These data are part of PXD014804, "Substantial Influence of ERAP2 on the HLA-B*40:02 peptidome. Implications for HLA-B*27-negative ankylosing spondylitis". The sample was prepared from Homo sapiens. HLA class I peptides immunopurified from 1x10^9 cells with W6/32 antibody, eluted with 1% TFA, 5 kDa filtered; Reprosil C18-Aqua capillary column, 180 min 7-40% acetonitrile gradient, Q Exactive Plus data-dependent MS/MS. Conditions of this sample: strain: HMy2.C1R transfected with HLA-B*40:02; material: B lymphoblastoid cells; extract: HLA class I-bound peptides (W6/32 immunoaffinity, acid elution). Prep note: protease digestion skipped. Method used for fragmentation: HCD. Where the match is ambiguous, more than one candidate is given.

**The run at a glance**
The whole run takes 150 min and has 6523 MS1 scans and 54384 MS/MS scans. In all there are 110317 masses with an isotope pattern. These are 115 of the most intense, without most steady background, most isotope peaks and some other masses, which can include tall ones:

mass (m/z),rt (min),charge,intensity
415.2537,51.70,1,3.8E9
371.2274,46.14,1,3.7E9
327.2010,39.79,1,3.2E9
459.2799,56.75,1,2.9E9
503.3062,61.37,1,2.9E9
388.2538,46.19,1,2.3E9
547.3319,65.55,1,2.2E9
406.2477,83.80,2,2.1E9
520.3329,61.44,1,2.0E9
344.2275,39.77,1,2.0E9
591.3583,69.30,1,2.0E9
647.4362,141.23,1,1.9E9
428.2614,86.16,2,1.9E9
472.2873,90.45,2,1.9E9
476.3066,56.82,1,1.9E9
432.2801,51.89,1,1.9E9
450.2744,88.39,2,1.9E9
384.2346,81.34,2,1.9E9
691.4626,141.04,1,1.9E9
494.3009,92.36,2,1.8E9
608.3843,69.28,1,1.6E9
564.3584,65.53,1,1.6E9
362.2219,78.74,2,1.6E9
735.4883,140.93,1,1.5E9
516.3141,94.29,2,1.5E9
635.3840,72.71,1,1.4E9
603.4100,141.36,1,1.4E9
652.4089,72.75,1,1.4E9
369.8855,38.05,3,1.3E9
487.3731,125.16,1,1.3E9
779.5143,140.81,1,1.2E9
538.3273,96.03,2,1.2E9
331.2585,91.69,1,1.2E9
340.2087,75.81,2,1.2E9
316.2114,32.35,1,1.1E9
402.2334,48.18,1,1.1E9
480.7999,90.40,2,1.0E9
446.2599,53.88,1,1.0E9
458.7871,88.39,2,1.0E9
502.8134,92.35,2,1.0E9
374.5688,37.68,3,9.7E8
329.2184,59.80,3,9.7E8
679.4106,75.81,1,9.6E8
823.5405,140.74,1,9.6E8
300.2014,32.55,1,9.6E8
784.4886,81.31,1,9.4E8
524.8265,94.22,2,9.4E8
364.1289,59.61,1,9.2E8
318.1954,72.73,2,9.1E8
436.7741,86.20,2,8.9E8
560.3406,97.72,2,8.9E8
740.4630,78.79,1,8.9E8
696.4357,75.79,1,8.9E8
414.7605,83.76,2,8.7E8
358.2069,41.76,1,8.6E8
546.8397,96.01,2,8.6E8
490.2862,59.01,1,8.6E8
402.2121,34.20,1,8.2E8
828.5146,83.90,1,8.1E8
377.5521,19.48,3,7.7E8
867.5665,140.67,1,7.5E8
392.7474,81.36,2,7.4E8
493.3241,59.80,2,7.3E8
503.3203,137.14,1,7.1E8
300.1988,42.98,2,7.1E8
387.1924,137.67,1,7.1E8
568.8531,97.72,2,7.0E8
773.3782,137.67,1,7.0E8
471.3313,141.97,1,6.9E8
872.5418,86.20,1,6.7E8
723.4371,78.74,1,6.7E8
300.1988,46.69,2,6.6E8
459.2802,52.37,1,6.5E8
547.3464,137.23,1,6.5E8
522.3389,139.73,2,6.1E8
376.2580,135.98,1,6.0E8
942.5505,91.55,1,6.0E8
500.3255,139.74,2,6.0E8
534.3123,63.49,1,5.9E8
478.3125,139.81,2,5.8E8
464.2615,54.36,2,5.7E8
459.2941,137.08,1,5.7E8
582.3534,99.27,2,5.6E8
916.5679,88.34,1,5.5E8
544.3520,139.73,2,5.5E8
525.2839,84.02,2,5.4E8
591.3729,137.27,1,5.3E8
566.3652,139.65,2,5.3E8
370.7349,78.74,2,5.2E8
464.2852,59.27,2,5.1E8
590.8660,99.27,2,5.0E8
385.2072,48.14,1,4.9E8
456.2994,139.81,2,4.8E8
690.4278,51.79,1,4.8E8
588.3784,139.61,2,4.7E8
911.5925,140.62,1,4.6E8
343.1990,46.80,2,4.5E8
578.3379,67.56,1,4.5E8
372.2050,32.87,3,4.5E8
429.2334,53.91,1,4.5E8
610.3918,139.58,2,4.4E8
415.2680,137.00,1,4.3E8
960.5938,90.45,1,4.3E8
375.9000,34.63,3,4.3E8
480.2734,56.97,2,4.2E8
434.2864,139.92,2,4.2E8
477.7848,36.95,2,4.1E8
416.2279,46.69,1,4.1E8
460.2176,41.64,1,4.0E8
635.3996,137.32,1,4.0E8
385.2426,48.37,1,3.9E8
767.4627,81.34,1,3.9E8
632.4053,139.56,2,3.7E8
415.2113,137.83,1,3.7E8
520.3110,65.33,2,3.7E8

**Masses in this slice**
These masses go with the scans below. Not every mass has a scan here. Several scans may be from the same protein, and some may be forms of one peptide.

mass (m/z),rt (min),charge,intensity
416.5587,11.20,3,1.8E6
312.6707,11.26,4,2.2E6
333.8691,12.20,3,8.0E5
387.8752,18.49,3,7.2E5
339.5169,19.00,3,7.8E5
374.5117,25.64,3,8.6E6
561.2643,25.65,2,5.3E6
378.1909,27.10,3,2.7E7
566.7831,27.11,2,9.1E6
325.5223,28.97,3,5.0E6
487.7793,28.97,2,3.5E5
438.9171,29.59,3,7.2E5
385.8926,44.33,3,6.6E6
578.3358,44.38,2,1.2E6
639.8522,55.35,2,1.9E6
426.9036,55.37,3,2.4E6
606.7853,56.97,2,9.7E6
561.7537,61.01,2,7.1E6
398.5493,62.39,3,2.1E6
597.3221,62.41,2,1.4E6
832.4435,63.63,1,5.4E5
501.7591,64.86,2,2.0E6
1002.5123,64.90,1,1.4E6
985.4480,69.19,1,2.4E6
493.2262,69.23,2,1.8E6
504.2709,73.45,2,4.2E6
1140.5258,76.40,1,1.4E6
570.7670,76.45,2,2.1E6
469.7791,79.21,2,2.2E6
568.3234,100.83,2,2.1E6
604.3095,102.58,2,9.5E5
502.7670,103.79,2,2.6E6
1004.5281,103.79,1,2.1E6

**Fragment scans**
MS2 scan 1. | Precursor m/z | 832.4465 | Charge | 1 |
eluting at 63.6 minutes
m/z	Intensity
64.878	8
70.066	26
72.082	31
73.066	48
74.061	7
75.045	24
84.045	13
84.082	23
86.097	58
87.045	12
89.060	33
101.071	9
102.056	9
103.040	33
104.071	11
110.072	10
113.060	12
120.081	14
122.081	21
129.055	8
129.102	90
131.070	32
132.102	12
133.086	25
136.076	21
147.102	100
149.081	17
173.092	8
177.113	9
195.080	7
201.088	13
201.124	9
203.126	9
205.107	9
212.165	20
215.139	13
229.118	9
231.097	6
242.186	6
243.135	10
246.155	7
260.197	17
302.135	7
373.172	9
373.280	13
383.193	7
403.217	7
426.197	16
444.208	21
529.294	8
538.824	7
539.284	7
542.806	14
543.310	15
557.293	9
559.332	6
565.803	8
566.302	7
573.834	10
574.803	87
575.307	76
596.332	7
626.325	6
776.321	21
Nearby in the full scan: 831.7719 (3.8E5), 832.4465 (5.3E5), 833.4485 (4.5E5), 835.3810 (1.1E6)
Ranking:
* TEAAAISGL | strong, 90%
Protein: HEAT repeat-containing protein 5B (HEATR5B, Q9P2D3)
Ion assignments: 86.097 -> imm. L/I; 444.208 -> b5; 426.197 -> b5-H2O; 84.045 -> imm. E-H2O; 132.102 -> y1; 373.172 -> b4; 102.056 -> imm. E; 557.293 -> b6; 529.294 -> a6; 302.135 -> b3; 74.061 -> a1; 539.284 -> b6-H2O; 231.097 -> b2

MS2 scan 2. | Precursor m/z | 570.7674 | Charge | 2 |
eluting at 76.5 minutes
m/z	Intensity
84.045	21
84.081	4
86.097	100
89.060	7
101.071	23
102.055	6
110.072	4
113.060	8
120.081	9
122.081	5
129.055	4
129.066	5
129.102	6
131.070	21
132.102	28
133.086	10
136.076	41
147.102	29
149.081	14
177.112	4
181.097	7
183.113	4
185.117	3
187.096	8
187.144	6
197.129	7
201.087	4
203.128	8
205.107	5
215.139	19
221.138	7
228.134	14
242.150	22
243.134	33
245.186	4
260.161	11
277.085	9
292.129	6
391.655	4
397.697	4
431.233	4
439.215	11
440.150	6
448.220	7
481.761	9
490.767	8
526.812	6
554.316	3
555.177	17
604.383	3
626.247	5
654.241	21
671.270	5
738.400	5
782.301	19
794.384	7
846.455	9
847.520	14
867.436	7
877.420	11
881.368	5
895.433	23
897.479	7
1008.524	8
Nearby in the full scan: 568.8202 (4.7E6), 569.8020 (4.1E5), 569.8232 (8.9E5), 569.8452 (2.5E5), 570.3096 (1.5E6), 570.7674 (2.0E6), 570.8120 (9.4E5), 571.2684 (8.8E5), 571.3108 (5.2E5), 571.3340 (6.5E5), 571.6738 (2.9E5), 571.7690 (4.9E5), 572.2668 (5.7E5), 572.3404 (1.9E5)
Ranking:
* M(ox)EYDVQVQL | very strong, 99%
Protein: E3 ubiquitin-protein ligase RFWD3 (RFWD3, Q6PCD5)
Ion assignments: 86.097 -> imm. L/I; 136.076 -> imm. Y; 243.134 -> y2-NH3; 132.102 -> y1; 101.071 -> imm. Q; 242.150 -> y2-H2O; 84.045 -> imm. E-H2O; 654.241 -> b5; 782.301 -> b6; 555.177 -> b4; 260.161 -> y2; 277.085 -> b2; 102.055 -> imm. E; 440.150 -> b3; 881.368 -> b7; 626.247 -> a5

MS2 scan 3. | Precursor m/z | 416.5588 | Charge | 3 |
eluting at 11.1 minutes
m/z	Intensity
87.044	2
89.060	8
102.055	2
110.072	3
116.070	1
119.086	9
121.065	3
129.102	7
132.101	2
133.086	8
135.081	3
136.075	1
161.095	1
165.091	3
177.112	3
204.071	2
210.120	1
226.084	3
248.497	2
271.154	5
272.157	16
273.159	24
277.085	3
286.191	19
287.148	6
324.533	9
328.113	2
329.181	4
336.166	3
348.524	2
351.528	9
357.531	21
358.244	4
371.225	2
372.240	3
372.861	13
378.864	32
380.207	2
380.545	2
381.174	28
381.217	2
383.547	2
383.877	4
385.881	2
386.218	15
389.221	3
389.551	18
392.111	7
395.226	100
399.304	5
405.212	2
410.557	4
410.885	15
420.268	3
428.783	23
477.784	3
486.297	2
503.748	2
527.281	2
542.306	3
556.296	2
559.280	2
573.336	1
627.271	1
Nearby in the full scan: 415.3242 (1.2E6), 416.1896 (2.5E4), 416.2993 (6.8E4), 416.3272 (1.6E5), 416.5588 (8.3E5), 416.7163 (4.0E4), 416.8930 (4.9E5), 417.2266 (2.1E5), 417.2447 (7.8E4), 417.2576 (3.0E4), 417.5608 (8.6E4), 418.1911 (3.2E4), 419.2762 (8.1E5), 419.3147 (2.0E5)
Ranking:
* M(ox)EDRRQRKL | strong, 85%
Protein: DNA topoisomerase 2-alpha (TOP2A, P11388)
Ion assignments: 395.226 -> precursor-CH4SO 3+; 428.783 -> y6 2+; 286.191 -> y6 3+; 410.885 -> precursor-NH3 3+; 324.533 -> y7 3+; 392.111 -> b3; 410.557 -> precursor-H2O 3+; 542.306 -> y8-NH3 2+; 277.085 -> b2; 420.268 -> y6-NH3 2+; 477.784 -> y7-NH3 2+; 328.113 -> b3-CH4SO; 486.297 -> y7 2+; 132.101 -> y1; 102.055 -> imm. E

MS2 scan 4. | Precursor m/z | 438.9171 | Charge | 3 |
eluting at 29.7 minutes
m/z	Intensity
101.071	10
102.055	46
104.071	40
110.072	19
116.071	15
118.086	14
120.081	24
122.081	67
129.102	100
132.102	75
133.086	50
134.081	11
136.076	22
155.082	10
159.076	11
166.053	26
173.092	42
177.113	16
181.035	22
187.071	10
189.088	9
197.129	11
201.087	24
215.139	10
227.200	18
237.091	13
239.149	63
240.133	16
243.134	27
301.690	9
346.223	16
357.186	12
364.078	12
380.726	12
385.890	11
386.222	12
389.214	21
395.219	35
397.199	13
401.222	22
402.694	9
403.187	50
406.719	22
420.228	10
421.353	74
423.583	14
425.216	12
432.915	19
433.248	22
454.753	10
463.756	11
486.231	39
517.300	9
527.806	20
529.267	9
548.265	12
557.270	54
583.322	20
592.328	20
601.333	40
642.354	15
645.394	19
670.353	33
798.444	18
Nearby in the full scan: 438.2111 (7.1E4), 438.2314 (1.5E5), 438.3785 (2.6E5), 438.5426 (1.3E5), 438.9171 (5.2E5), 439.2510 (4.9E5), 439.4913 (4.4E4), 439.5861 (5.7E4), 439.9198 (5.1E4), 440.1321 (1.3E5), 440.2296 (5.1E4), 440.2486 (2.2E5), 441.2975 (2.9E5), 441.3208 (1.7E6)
Ranking:
* REAEALKQKEL | very strong, 99%
Protein: Microfibrillar-associated protein 1 (MFAP1, P55081)
Ion assignments: 132.102 -> y1; 557.270 -> b5; 102.055 -> imm. E; 486.231 -> b4; 670.353 -> b6; 243.134 -> y2-H2O; 433.248 -> precursor-NH3 3+; 592.328 -> b10 2+; 583.322 -> b10-H2O 2+; 527.806 -> b9 2+; 432.915 -> precursor-H2O 3+; 645.394 -> y5; 798.444 -> b7; 642.354 -> a6; 357.186 -> b3; 463.756 -> b8 2+; 101.071 -> imm. Q; 454.753 -> b8-H2O 2+; 517.300 -> y4

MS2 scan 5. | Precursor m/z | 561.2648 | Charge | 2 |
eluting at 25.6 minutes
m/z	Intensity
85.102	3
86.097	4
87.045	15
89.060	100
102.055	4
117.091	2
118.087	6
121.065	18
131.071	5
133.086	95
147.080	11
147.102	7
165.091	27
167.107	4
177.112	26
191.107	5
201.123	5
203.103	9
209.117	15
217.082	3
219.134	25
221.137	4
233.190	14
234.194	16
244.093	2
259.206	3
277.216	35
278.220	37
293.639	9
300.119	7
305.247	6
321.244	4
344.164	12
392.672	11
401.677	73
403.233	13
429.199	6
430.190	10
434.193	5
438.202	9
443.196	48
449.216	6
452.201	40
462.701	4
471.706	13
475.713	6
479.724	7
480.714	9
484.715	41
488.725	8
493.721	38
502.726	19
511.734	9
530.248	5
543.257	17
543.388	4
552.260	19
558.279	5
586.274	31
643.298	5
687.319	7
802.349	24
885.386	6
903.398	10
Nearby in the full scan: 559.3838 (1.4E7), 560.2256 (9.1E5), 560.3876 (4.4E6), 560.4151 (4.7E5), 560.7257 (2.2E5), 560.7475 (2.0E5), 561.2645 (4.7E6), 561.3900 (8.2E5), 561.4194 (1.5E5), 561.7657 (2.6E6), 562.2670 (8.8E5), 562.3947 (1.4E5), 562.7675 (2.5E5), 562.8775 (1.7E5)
Ranking:
* REYHTDTTV | very strong, 99%
Protein: DNA topoisomerase 2-alpha (TOP2A, P11388)
Ion assignments: 401.677 -> b6 2+; 443.196 -> b7-H2O 2+; 452.201 -> b7 2+; 493.721 -> b8-H2O 2+; 586.274 -> b4; 219.134 -> y2; 802.349 -> b6; 502.726 -> b8 2+; 552.260 -> precursor-H2O 2+; 344.164 -> b5 2+; 392.672 -> b6-H2O 2+; 903.398 -> b7; 293.639 -> b4 2+; 687.319 -> b5; 885.386 -> b7-H2O; 449.216 -> b3; 118.087 -> y1; 558.279 -> a4; 201.123 -> y2-H2O; 102.055 -> imm. E

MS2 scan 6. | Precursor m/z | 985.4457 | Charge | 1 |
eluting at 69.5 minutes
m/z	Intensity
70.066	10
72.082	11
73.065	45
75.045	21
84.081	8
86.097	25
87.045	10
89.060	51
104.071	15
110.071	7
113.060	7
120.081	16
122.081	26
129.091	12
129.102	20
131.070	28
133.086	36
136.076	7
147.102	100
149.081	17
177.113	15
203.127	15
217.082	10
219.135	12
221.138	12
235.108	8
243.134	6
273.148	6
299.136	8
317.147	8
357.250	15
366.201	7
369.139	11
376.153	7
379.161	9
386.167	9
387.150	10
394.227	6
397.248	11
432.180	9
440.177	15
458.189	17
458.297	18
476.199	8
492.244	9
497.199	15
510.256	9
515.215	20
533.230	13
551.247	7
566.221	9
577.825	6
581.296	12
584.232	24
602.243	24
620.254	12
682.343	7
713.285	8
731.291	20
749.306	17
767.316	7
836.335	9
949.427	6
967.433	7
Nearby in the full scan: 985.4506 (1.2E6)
Ranking:
* SESTAGSFSL | very strong, 99%
Protein: Tyrosine-protein kinase Lck (LCK, P06239)
Ion assignments: 86.097 -> imm. L/I; 602.243 -> b7-H2O; 515.215 -> b6-H2O; 749.306 -> b8-H2O; 458.189 -> b5-H2O; 120.081 -> imm. F; 620.254 -> b7; 219.135 -> y2; 581.296 -> y6; 217.082 -> b2; 379.161 -> int(GSFS); 836.335 -> b9-H2O; 510.256 -> y5; 492.244 -> y5-H2O; 317.147 -> int(STAG); 476.199 -> b5; 967.433 -> precursor-H2O; 682.343 -> y7; 767.316 -> b8; 366.201 -> y3

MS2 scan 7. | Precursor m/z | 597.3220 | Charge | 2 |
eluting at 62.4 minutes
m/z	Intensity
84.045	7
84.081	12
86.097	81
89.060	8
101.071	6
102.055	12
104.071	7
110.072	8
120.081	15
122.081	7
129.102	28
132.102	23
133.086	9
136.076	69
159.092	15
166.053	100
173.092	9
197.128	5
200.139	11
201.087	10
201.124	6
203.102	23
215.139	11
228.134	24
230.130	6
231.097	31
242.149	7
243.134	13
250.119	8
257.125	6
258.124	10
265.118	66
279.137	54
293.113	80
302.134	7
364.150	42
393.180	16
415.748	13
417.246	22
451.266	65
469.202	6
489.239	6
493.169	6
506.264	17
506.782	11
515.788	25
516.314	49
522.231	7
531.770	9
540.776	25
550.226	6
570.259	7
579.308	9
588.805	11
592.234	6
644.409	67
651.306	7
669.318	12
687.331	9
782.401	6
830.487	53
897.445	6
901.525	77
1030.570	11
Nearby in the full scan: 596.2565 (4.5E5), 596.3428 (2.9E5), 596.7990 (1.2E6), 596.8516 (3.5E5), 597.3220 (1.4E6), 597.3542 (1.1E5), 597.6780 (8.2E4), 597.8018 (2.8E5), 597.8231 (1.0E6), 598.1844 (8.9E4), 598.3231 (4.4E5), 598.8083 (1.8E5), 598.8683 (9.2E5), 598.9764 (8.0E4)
Ranking:
* YEAWKVREL | very strong, 99%
Protein: Microfibrillar-associated protein 1 (MFAP1, P55081)
Ion assignments: 86.097 -> imm. L/I; 293.113 -> b2; 901.525 -> y7; 136.076 -> imm. Y; 644.409 -> y5; 265.118 -> a2; 451.266 -> y7 2+; 830.487 -> y6; 516.314 -> y4; 364.150 -> b3; 515.788 -> y8 2+; 132.102 -> y1; 417.246 -> y3; 159.092 -> imm. W; 415.748 -> y6 2+; 243.134 -> y2-H2O; 84.081 -> imm. K-NH3; 102.055 -> imm. E; 506.782 -> y8-H2O 2+; 1030.570 -> y8; 588.805 -> precursor-NH3 2+; 258.124 -> int(AW); 201.087 -> int(EA); 531.770 -> b8 2+; 173.092 -> int(EA-CO); 522.231 -> a4; 84.045 -> imm. E-H2O; 230.130 -> int(AW-CO); 550.226 -> b4
Apparently also in the isolation window: TEAGQTVINIM(ox) [z=2] - 166.053 -> y1; 231.097 -> b2; 279.137 -> y2; 302.134 -> b3; 393.180 -> y3; 506.264 -> y4; 687.331 -> b7

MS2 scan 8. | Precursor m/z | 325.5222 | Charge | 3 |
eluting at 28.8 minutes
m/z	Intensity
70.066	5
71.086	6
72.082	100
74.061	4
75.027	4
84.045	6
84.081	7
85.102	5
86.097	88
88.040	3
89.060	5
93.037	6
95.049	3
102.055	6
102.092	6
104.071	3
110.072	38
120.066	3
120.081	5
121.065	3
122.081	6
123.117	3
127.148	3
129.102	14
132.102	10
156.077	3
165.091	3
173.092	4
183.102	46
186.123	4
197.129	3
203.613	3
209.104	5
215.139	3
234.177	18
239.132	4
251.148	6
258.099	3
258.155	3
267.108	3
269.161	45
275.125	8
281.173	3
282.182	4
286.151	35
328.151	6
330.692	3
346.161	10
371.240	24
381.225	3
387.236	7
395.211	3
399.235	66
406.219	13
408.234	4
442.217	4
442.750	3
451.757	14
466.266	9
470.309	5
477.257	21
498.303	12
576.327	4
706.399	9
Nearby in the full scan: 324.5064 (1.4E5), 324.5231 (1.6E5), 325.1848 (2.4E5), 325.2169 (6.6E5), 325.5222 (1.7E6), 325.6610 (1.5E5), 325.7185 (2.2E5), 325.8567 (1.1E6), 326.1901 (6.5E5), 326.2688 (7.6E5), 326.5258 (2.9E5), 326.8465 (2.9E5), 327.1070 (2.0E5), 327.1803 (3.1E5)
Ranking:
* RELVAHHL | very strong, 99%
Protein: Cyclin-I (CCNI, Q14094)
Ion assignments: 72.082 -> imm. V; 86.097 -> imm. L/I; 399.235 -> b3; 269.161 -> y2; 110.072 -> imm. H; 286.151 -> b2; 371.240 -> a3; 477.257 -> y4; 406.219 -> y3; 498.303 -> b4; 346.161 -> int(AHH); 132.102 -> y1; 706.399 -> b6; 275.125 -> int(HH); 251.148 -> y2-H2O; 102.055 -> imm. E; 84.045 -> imm. E-H2O; 209.104 -> int(AH); 470.309 -> a4; 239.132 -> y4 2+; 576.327 -> y5; 381.225 -> b3-H2O; 203.613 -> y3 2+; 258.155 -> a2

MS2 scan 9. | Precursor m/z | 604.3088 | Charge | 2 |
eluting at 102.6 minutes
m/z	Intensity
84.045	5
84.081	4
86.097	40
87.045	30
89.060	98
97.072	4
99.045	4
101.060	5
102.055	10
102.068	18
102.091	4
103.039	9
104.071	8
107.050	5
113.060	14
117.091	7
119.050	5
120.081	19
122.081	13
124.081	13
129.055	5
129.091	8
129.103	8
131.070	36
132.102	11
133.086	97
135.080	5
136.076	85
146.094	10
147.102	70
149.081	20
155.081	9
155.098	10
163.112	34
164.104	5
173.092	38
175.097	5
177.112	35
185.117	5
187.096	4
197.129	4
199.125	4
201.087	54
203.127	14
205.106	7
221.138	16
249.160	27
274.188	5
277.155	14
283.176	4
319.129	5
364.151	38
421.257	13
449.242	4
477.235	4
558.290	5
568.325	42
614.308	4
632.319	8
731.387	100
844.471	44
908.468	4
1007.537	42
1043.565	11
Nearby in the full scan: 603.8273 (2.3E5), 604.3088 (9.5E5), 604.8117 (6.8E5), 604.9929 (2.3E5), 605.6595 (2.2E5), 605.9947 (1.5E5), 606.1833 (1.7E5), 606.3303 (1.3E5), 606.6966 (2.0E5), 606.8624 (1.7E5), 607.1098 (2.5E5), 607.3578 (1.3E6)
Ranking:
* AEYLYFFRV | very strong, 99%
Protein: Eukaryotic translation initiation factor 3 subunit E (EIF3E, P60228)
Ion assignments: 731.387 -> y5; 136.076 -> imm. Y; 201.087 -> b2; 844.471 -> y6; 1007.537 -> y7; 568.325 -> y4; 86.097 -> imm. L/I; 173.092 -> a2; 364.151 -> b3; 249.160 -> int(YL-CO); 120.081 -> imm. F; 277.155 -> int(YL); 421.257 -> y3; 102.055 -> imm. E; 84.045 -> imm. E-H2O; 274.188 -> y2; 477.235 -> b4; 614.308 -> int(YFFR); 449.242 -> a4

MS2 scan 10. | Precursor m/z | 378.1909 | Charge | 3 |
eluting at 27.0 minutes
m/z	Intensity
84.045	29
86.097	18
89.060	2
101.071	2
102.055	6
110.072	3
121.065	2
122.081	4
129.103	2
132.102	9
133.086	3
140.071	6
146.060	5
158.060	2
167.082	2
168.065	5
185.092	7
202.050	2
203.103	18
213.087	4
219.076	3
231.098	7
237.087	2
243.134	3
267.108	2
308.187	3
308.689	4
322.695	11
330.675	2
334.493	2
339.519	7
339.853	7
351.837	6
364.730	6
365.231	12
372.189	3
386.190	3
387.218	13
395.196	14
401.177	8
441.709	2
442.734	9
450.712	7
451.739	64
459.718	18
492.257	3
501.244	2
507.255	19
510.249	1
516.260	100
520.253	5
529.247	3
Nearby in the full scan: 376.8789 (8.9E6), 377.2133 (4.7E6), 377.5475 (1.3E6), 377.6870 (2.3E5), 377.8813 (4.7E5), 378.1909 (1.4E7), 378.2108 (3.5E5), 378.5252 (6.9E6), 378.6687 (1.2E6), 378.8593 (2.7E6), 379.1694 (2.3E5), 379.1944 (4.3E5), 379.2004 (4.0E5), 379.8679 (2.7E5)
Ranking:
* TEEERRAEL | very strong, 99%
Protein: Microfibrillar-associated protein 1 (MFAP1, P55081)
Ion assignments: 516.260 -> y8 2+; 451.739 -> y7 2+; 84.045 -> imm. E-H2O; 507.255 -> y8-H2O 2+; 86.097 -> imm. L/I; 203.103 -> a2; 387.218 -> y6 2+; 322.695 -> y5 2+; 132.102 -> y1; 442.734 -> y7-H2O 2+; 231.098 -> b2; 102.055 -> imm. E; 213.087 -> b2-H2O; 372.189 -> precursor-H2O 3+; 243.134 -> y2-H2O

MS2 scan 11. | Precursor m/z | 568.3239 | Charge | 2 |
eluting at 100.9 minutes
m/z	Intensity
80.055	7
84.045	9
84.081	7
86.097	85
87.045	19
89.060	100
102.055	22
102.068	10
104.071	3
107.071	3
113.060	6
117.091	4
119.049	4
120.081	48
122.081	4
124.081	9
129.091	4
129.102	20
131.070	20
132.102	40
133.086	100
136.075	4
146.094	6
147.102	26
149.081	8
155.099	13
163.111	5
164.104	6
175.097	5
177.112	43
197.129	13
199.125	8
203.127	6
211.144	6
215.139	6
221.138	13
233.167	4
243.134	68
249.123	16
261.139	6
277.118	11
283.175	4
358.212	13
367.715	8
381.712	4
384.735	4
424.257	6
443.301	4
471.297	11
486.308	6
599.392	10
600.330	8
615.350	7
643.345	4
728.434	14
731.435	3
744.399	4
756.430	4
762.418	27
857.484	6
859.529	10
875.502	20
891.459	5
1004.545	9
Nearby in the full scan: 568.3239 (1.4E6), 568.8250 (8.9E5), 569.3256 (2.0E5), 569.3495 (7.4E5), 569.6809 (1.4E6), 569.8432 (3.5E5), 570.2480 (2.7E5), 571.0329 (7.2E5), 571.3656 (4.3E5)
Ranking:
* FEKPLFLEL | very strong, 99%
Protein: Patatin-like phospholipase domain-containing protein 6 (PNPLA6, Q8IY17) (or a close relative)
Ion assignments: 86.097 -> imm. L/I; 243.134 -> y2-H2O; 120.081 -> imm. F; 132.102 -> y1; 762.418 -> b6; 102.055 -> imm. E; 875.502 -> b7; 249.123 -> a2; 358.212 -> int(PLF); 471.297 -> int(PLFL); 277.118 -> b2; 859.529 -> y7; 84.045 -> imm. E-H2O; 1004.545 -> b8; 615.350 -> b5; 84.081 -> imm. K-NH3; 857.484 -> b7-H2O; 486.308 -> int(KPLF); 381.712 -> b6 2+; 731.435 -> y6

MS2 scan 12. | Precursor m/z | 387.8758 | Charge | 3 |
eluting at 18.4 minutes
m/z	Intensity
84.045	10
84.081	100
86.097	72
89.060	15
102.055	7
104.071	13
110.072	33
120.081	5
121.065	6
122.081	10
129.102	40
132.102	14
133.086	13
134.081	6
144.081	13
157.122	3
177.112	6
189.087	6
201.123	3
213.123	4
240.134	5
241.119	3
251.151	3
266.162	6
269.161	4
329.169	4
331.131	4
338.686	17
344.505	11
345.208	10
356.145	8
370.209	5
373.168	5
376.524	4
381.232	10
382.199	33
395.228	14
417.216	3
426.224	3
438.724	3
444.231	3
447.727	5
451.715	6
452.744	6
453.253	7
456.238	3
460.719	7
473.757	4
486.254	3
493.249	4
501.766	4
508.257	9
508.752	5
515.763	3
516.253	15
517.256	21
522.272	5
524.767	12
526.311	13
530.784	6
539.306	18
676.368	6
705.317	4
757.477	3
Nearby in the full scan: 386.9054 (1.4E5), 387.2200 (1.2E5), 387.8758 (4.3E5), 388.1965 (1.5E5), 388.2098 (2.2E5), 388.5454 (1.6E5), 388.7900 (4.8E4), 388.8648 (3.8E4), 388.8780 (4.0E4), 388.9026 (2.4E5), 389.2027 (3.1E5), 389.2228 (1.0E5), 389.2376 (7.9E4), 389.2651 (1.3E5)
Ranking:
* KEDIHNRHL | very strong, 99%
Protein: Transcription elongation factor A protein-like 9 (TCEAL9, Q9UHQ7)
Ion assignments: 84.081 -> imm. K-NH3; 86.097 -> imm. L/I; 382.199 -> precursor-NH3 3+; 110.072 -> imm. H; 539.306 -> y4; 338.686 -> y5 2+; 395.228 -> y6 2+; 132.102 -> y1; 84.045 -> imm. E-H2O; 508.257 -> y8-H2O 2+; 356.145 -> b3-NH3; 102.055 -> imm. E; 121.065 -> b2-NH3 2+; 676.368 -> y5; 452.744 -> y7 2+; 508.752 -> y8-NH3 2+; 373.168 -> b3; 240.134 -> b2-H2O; 269.161 -> y2; 515.763 -> b8 2+; 438.724 -> b7-NH3 2+; 251.151 -> y2-H2O; 444.231 -> y7-NH3 2+; 241.119 -> b2-NH3; 486.254 -> b4

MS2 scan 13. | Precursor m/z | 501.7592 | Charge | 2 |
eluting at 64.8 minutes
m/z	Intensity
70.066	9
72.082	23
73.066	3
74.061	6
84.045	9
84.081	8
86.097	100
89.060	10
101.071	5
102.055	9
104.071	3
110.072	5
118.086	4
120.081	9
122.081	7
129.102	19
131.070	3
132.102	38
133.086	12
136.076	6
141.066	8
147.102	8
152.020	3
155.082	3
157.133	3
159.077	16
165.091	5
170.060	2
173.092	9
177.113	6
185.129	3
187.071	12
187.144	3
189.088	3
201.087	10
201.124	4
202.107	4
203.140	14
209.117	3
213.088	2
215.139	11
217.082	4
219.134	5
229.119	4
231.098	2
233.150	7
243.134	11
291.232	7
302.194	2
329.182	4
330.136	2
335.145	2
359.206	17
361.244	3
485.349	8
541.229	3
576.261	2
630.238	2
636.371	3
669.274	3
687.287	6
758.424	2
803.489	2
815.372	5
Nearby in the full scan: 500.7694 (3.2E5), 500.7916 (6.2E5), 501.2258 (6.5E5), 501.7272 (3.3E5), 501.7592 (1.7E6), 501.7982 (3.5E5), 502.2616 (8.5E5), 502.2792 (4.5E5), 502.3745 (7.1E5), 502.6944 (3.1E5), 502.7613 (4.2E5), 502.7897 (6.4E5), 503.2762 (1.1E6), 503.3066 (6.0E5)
Ranking:
* EEVNSQIAL | strong, 90%
Protein: U11/U12 small nuclear ribonucleoprotein 25 kDa protein (SNRNP25, Q9BV90)
Ion assignments: 86.097 -> imm. L/I; 132.102 -> y1; 72.082 -> imm. V; 203.140 -> y2; 102.055 -> a1; 84.045 -> imm. E-H2O; 687.287 -> b6; 101.071 -> imm. Q; 329.182 -> int(SQI); 185.129 -> y2-H2O; 669.274 -> b6-H2O; 541.229 -> b5-H2O; 231.098 -> a2

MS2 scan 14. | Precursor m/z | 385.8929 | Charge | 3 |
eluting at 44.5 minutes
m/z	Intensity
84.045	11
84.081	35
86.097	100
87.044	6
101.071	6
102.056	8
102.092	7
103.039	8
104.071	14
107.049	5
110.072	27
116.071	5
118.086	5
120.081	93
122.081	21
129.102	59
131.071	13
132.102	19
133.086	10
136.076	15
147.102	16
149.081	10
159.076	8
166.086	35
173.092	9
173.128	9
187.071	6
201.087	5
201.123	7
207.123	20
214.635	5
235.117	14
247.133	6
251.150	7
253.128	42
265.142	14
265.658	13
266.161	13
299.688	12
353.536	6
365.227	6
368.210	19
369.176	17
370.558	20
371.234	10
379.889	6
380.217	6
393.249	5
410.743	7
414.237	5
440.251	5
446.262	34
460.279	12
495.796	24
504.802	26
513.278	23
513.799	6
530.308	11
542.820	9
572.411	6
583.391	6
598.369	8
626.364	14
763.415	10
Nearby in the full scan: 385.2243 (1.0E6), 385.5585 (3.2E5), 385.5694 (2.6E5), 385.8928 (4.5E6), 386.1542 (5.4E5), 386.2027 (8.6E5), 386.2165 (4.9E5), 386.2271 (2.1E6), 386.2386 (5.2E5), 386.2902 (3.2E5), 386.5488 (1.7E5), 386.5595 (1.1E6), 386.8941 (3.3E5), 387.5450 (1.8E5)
Ranking:
* AERVGLHKVF | very strong, 99%
Protein: DNA topoisomerase 2-alpha (TOP2A, P11388)
Ion assignments: 86.097 -> imm. L/I; 120.081 -> imm. F; 166.086 -> y1; 84.081 -> imm. K-NH3; 446.262 -> b8 2+; 110.072 -> imm. H; 495.796 -> b9 2+; 513.278 -> b5; 626.364 -> b6; 266.161 -> int(HK); 265.658 -> y4 2+; 530.308 -> y4; 84.045 -> imm. E-H2O; 763.415 -> b7; 173.092 -> a2; 542.820 -> y9 2+; 598.369 -> a6; 102.056 -> imm. E; 251.150 -> int(LH); 379.889 -> precursor-H2O 3+; 380.217 -> precursor-NH3 3+; 365.227 -> int(HKV); 201.087 -> b2; 393.249 -> y3

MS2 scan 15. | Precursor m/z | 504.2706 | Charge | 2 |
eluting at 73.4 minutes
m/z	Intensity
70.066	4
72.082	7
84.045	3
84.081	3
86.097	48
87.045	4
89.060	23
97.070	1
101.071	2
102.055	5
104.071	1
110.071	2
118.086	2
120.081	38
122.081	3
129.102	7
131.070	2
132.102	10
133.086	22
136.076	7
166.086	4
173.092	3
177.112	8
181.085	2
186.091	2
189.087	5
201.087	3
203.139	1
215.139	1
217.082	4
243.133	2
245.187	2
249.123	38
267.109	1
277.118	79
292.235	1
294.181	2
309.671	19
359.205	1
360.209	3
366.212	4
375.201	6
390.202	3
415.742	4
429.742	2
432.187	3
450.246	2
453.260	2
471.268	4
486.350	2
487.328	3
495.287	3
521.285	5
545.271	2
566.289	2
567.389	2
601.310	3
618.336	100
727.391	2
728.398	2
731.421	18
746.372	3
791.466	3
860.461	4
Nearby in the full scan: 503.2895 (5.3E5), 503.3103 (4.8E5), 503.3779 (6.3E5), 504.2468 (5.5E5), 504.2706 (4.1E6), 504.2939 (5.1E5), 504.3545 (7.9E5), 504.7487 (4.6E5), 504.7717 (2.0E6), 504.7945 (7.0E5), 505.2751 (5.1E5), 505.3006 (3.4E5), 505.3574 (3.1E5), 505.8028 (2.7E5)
Ranking:
* FEIPAQRF | very strong, 99%
Protein: Homeobox protein HMX3 (HMX3, A6NHT5)
Ion assignments: 618.336 -> y5; 277.118 -> b2; 86.097 -> imm. L/I; 120.081 -> imm. F; 249.123 -> a2; 309.671 -> y5 2+; 731.421 -> y6; 102.055 -> imm. E; 521.285 -> y4; 166.086 -> y1; 366.212 -> y6 2+; 70.066 -> imm. P; 860.461 -> y7; 390.202 -> b3; 601.310 -> y5-NH3; 84.045 -> imm. E-H2O; 101.071 -> imm. Q; 450.246 -> y3; 243.133 -> int(EI); 215.139 -> int(EI-CO)

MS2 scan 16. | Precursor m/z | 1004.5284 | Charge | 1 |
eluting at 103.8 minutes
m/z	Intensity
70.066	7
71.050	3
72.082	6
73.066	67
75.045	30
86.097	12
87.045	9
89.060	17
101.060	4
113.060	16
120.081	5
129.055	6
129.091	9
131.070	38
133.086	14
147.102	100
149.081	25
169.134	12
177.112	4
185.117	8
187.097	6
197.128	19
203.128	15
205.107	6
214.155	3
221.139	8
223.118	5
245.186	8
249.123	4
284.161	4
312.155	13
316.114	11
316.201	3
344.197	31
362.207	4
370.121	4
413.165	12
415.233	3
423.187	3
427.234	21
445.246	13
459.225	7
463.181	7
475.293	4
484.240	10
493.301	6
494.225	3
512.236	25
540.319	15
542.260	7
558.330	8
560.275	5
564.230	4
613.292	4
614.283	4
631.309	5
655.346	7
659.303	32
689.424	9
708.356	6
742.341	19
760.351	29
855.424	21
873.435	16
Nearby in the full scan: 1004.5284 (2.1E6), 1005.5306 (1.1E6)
Ranking:
* AEDPVFTIL | very strong, 99%
Protein: UPF0449 protein C19orf25 (C19orf25, Q9UFG5)
Ion assignments: 659.303 -> b6; 344.197 -> int(PVF); 760.351 -> b7; 512.236 -> b5; 855.424 -> b8-H2O; 742.341 -> b7-H2O; 873.435 -> b8; 312.155 -> int(DPV); 445.246 -> int(PVFT); 86.097 -> imm. L/I; 413.165 -> b4; 316.114 -> b3; 484.240 -> a5; 689.424 -> y6; 558.330 -> int(PVFTI); 245.186 -> y2; 459.225 -> int(DPVF); 70.066 -> imm. P; 72.082 -> imm. V; 493.301 -> y4; 120.081 -> imm. F; 631.309 -> a6; 362.207 -> int(FTI); 475.293 -> y4-H2O; 494.225 -> b5-H2O

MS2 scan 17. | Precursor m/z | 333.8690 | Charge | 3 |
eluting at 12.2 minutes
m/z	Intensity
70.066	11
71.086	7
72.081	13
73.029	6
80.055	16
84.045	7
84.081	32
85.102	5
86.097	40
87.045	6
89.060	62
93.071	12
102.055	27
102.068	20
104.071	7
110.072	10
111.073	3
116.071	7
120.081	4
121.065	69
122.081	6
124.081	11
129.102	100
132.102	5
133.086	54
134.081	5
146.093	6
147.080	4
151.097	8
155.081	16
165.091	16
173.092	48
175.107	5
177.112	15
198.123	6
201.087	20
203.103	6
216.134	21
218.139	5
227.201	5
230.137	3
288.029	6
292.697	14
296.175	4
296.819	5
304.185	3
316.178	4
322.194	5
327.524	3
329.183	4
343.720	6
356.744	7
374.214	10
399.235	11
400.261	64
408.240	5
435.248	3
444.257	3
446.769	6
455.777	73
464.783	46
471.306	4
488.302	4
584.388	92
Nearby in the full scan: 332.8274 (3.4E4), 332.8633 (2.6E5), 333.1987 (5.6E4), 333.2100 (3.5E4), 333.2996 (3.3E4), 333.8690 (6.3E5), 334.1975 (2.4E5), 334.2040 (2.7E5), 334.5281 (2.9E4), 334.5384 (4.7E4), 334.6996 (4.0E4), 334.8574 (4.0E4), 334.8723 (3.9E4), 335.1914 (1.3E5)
Ranking:
* AESKPKRAI | very strong, 99%
Protein: HEAT repeat-containing protein 5B (HEATR5B, Q9P2D3)
Ion assignments: 584.388 -> y5; 455.777 -> y8-H2O 2+; 400.261 -> y7 2+; 173.092 -> a2; 464.783 -> y8 2+; 86.097 -> imm. L/I; 84.081 -> imm. K-NH3; 102.055 -> imm. E; 201.087 -> b2; 292.697 -> y5 2+; 399.235 -> b7 2+; 70.066 -> imm. P; 84.045 -> imm. E-H2O; 356.744 -> y6 2+; 132.102 -> y1

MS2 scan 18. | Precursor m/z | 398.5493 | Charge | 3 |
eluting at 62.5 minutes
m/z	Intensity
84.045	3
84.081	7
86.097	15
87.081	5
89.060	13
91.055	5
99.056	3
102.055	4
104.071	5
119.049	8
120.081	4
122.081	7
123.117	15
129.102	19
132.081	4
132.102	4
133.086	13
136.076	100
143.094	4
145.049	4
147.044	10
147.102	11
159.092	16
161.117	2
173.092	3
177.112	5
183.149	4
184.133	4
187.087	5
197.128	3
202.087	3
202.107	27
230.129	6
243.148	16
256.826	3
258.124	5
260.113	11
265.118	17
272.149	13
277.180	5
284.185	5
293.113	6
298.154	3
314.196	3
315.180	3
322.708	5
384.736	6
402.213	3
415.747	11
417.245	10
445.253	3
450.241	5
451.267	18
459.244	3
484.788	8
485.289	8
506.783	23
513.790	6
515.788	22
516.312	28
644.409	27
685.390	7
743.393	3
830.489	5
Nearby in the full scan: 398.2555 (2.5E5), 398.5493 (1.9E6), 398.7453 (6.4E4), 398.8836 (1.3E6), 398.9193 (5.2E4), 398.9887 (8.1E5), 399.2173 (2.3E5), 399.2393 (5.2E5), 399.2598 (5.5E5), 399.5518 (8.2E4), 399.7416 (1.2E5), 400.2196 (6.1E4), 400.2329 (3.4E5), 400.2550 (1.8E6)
The same neutral mass as scan 7, in a different charge state and at about the same time. Shared peaks include scan 7's y1, y3, y4, y5, y6, y6 2+, y7 2+ and y8 2+.
Ranking:
* YEAWKVREL | very strong, 99%
Protein: Microfibrillar-associated protein 1 (MFAP1, P55081)
Ion assignments: 136.076 -> imm. Y; 516.312 -> y4; 644.409 -> y5; 506.783 -> y8-H2O 2+; 515.788 -> y8 2+; 451.267 -> y7 2+; 265.118 -> a2; 159.092 -> imm. W; 86.097 -> imm. L/I; 415.747 -> y6 2+; 417.245 -> y3; 485.289 -> int(AWKV); 84.081 -> imm. K-NH3; 293.113 -> b2; 230.129 -> int(AW-CO); 322.708 -> y5 2+; 830.489 -> y6; 258.124 -> int(AW); 102.055 -> imm. E; 132.102 -> y1; 84.045 -> imm. E-H2O; 314.196 -> y5-NH3 2+; 315.180 -> int(WK)

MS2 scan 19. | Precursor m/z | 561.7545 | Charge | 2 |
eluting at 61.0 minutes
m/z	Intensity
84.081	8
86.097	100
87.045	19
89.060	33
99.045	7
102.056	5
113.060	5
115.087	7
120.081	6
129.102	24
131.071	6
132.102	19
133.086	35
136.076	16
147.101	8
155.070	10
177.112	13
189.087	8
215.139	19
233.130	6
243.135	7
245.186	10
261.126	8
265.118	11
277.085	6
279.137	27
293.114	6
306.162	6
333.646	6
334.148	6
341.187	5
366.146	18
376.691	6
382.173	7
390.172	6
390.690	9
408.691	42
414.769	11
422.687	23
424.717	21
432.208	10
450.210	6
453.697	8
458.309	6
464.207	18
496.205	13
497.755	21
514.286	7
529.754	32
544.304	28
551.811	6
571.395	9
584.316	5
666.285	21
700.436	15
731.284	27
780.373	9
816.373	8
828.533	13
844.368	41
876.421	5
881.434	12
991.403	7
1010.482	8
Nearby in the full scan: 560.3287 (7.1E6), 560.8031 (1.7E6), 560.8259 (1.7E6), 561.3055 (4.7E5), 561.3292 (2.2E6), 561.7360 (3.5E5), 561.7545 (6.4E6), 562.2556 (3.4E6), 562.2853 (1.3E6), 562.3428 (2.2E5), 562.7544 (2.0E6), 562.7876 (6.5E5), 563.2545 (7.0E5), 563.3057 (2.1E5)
Ranking: no reliable match

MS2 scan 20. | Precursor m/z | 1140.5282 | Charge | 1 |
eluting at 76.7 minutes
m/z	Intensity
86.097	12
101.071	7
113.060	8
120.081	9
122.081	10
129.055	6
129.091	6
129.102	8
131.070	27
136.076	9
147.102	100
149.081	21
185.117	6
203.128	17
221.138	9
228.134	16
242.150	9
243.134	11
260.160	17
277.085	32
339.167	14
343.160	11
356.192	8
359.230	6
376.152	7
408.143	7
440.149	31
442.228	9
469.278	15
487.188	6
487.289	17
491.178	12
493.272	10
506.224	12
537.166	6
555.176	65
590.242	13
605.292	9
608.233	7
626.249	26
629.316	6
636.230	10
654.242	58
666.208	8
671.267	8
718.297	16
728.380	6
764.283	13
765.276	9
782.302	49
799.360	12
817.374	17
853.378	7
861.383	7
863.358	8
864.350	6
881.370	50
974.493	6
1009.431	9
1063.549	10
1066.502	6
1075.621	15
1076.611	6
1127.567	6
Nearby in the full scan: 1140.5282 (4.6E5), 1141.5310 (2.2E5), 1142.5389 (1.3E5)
The same neutral mass as scan 2, at another charge and at about the same time. Shared peaks include that scan's b2, b3, b4, b5, b6, b7 and y2.
Ranking:
* M(ox)EYDVQVQL | very strong, 99%
Protein: E3 ubiquitin-protein ligase RFWD3 (RFWD3, Q6PCD5)
Ion assignments: 555.176 -> b4; 654.242 -> b5; 881.370 -> b7; 782.302 -> b6; 277.085 -> b2; 440.149 -> b3; 626.249 -> a5; 260.160 -> y2; 817.374 -> b7-CH4SO; 487.289 -> y4; 228.134 -> int(VQ); 469.278 -> y4-H2O; 590.242 -> b5-CH4SO; 491.178 -> b4-CH4SO; 506.224 -> int(YDVQ); 86.097 -> imm. L/I; 343.160 -> int(DVQ); 636.230 -> b5-H2O; 442.228 -> int(DVQV); 136.076 -> imm. Y; 765.276 -> b6-NH3; 1009.431 -> b8; 242.150 -> y2-H2O; 356.192 -> int(QVQ); 863.358 -> b7-H2O; 101.071 -> imm. Q; 853.378 -> a7; 408.143 -> int(EYD); 376.152 -> b3-CH4SO; 537.166 -> b4-H2O; 359.230 -> y3; 864.350 -> b7-NH3

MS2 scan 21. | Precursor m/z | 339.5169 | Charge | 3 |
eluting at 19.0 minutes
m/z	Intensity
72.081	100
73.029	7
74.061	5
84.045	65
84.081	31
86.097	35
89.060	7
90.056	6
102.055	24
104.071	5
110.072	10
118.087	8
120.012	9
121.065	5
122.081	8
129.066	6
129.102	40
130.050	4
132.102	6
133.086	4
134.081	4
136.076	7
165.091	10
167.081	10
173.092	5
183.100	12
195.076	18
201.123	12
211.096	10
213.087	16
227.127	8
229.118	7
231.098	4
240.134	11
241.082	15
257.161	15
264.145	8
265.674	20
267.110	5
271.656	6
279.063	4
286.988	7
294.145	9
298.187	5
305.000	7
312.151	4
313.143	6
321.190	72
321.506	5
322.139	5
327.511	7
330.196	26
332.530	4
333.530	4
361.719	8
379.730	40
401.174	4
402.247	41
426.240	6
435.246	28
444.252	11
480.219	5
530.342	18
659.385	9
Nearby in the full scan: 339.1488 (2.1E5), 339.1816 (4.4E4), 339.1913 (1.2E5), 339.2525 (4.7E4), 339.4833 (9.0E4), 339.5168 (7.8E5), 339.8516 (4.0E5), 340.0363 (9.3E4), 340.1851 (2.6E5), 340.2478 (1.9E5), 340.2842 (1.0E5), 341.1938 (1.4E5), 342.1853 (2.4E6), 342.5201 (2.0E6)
Ranking:
* EEVEKGRAV | very strong, 99%
Protein: Protein AATF (AATF, Q9NY61)
Ion assignments: 72.081 -> imm. V; 321.190 -> y6-H2O 2+; 84.045 -> imm. E-H2O; 402.247 -> y4; 379.730 -> y7 2+; 84.081 -> imm. K-NH3; 435.246 -> y8-H2O 2+; 330.196 -> y6 2+; 102.055 -> a1; 265.674 -> y5 2+; 530.342 -> y5; 241.082 -> b2-H2O; 257.161 -> y5-NH3 2+; 201.123 -> int(EV-CO); 444.252 -> y8 2+; 659.385 -> y6; 118.087 -> y1; 229.118 -> int(EV); 231.098 -> a2

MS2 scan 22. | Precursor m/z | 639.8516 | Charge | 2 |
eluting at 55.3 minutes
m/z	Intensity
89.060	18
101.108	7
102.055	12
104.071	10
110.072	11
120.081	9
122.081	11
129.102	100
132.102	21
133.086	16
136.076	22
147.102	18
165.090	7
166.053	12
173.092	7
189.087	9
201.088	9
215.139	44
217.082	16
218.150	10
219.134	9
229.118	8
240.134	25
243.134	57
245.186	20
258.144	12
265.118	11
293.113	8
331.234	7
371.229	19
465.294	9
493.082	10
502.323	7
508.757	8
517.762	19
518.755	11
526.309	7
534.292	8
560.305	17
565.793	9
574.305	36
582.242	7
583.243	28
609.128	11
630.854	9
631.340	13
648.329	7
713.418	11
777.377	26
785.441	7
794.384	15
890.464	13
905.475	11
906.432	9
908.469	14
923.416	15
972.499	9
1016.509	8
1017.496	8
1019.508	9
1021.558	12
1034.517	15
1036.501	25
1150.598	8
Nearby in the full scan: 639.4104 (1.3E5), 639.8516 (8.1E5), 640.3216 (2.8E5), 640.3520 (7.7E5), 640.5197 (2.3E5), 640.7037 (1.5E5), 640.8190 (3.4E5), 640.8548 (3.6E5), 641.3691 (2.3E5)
Ranking:
* KEIYNEKELL | very strong, 99%
Protein: Eukaryotic translation initiation factor 3 subunit E (EIF3E, P60228)
Ion assignments: 574.305 -> b9 2+; 777.377 -> b6; 240.134 -> b2-H2O; 136.076 -> imm. Y; 132.102 -> y1; 245.186 -> y2; 517.762 -> b8 2+; 371.229 -> b3; 1034.517 -> b8; 908.469 -> y7; 631.340 -> precursor-NH3 2+; 890.464 -> y7-H2O; 1021.558 -> y8; 258.144 -> b2; 102.055 -> imm. E; 905.475 -> b7; 565.793 -> b9-NH3 2+; 508.757 -> b8-H2O 2+; 1016.509 -> b8-H2O; 1150.598 -> y9; 1017.496 -> b8-NH3; 534.292 -> b4; 648.329 -> b5; 101.108 -> a1; 502.323 -> y4

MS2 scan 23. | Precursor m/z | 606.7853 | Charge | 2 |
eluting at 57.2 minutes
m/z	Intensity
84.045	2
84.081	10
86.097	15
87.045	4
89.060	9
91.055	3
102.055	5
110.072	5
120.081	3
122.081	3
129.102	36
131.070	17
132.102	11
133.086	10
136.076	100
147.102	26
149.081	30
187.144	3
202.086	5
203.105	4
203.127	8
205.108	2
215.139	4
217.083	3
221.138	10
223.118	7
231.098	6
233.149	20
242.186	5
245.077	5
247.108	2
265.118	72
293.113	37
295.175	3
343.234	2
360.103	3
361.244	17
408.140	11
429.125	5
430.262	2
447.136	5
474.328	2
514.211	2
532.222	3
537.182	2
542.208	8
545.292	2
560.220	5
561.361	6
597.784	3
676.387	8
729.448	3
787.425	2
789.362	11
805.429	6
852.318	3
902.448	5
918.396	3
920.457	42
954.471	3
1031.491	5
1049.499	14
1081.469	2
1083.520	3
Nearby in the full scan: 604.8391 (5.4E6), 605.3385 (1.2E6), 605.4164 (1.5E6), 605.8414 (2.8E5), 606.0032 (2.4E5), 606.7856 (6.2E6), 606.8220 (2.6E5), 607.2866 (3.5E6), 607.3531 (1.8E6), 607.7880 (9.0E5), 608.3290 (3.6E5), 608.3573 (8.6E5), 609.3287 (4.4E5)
Ranking:
* YEDEDSLKTL | very strong, 99%
Protein: DNA topoisomerase 2-alpha (TOP2A, P11388)
Ion assignments: 136.076 -> imm. Y; 265.118 -> a2; 920.457 -> y8; 293.113 -> b2; 233.149 -> y2; 361.244 -> y3; 86.097 -> imm. L/I; 1049.499 -> y9; 132.102 -> y1; 408.140 -> b3; 84.081 -> imm. K-NH3; 676.387 -> y6; 805.429 -> y7; 561.361 -> y5; 245.077 -> int(ED); 447.136 -> int(DEDS); 902.448 -> y8-H2O; 242.186 -> int(LK); 102.055 -> imm. E; 1031.491 -> y9-H2O; 215.139 -> y2-H2O; 217.083 -> int(ED-CO); 360.103 -> int(DED); 597.784 -> precursor-H2O 2+; 852.318 -> b7; 474.328 -> y4; 787.425 -> y7-H2O; 84.045 -> imm. E-H2O; 343.234 -> y3-H2O; 1081.469 -> b9; 430.262 -> int(SLKT); 537.182 -> b4

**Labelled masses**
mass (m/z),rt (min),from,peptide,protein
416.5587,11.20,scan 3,M(ox)EDRRQRKL,TOP2A
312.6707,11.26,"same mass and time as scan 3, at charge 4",M(ox)EDRRQRKL,TOP2A
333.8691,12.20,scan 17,AESKPKRAI,HEATR5B
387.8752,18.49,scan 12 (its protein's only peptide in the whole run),KEDIHNRHL,TCEAL9 (rests on one peptide)
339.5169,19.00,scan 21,EEVEKGRAV,AATF
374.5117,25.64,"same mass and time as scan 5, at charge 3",REYHTDTTV,TOP2A
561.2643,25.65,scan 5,REYHTDTTV,TOP2A
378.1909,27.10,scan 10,TEEERRAEL,MFAP1
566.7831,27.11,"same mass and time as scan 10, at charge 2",TEEERRAEL,MFAP1
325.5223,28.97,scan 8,RELVAHHL,CCNI
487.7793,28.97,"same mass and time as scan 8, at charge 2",RELVAHHL,CCNI
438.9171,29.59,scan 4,REAEALKQKEL,MFAP1
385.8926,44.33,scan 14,AERVGLHKVF,TOP2A
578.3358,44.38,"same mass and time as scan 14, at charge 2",AERVGLHKVF,TOP2A
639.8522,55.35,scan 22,KEIYNEKELL,EIF3E
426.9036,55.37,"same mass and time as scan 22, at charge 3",KEIYNEKELL,EIF3E
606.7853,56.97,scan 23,YEDEDSLKTL,TOP2A
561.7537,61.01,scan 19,unassigned,-
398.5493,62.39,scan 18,YEAWKVREL,MFAP1
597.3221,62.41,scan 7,YEAWKVREL,MFAP1
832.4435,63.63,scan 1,TEAAAISGL,HEATR5B
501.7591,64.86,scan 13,EEVNSQIAL,SNRNP25
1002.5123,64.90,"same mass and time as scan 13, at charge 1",EEVNSQIAL,SNRNP25
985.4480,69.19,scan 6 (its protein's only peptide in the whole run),SESTAGSFSL,LCK (rests on one peptide)
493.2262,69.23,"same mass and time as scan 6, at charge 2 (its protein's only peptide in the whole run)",SESTAGSFSL,LCK (rests on one peptide)
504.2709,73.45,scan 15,FEIPAQRF,HMX3
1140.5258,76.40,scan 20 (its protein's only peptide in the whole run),M(ox)EYDVQVQL,RFWD3 (rests on one peptide)
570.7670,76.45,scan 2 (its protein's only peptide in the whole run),M(ox)EYDVQVQL,RFWD3 (rests on one peptide)
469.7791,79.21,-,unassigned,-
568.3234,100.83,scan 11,FEKPLFLEL,PNPLA6 (or a close relative)
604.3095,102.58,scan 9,AEYLYFFRV,EIF3E
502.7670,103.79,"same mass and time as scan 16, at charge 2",AEDPVFTIL,C19orf25
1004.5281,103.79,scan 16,AEDPVFTIL,C19orf25

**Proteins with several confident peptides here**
- Scans 1 and 17: 2 peptides of HEAT repeat-containing protein 5B (HEATR5B, Q9P2D3). These scans cover residues 1440-1448 and 1550-1558 of its 2071 residues.
- Scans 3, 5, 14 and 23: 4 peptides of DNA topoisomerase 2-alpha (TOP2A, P11388). These scans cover residues 522-531, 669-677, 958-966 and 980-989 of its 1531 residues.
- Scans 4, 7, 10 and 18: 3 peptides of Microfibrillar-associated protein 1 (MFAP1, P55081). These scans cover residues 215-225, 276-284 and 311-319 of its 439 residues.
- Scans 9 and 22: 2 peptides of Eukaryotic translation initiation factor 3 subunit E (EIF3E, P60228). These scans cover residues 29-38 and 148-156 of its 445 residues.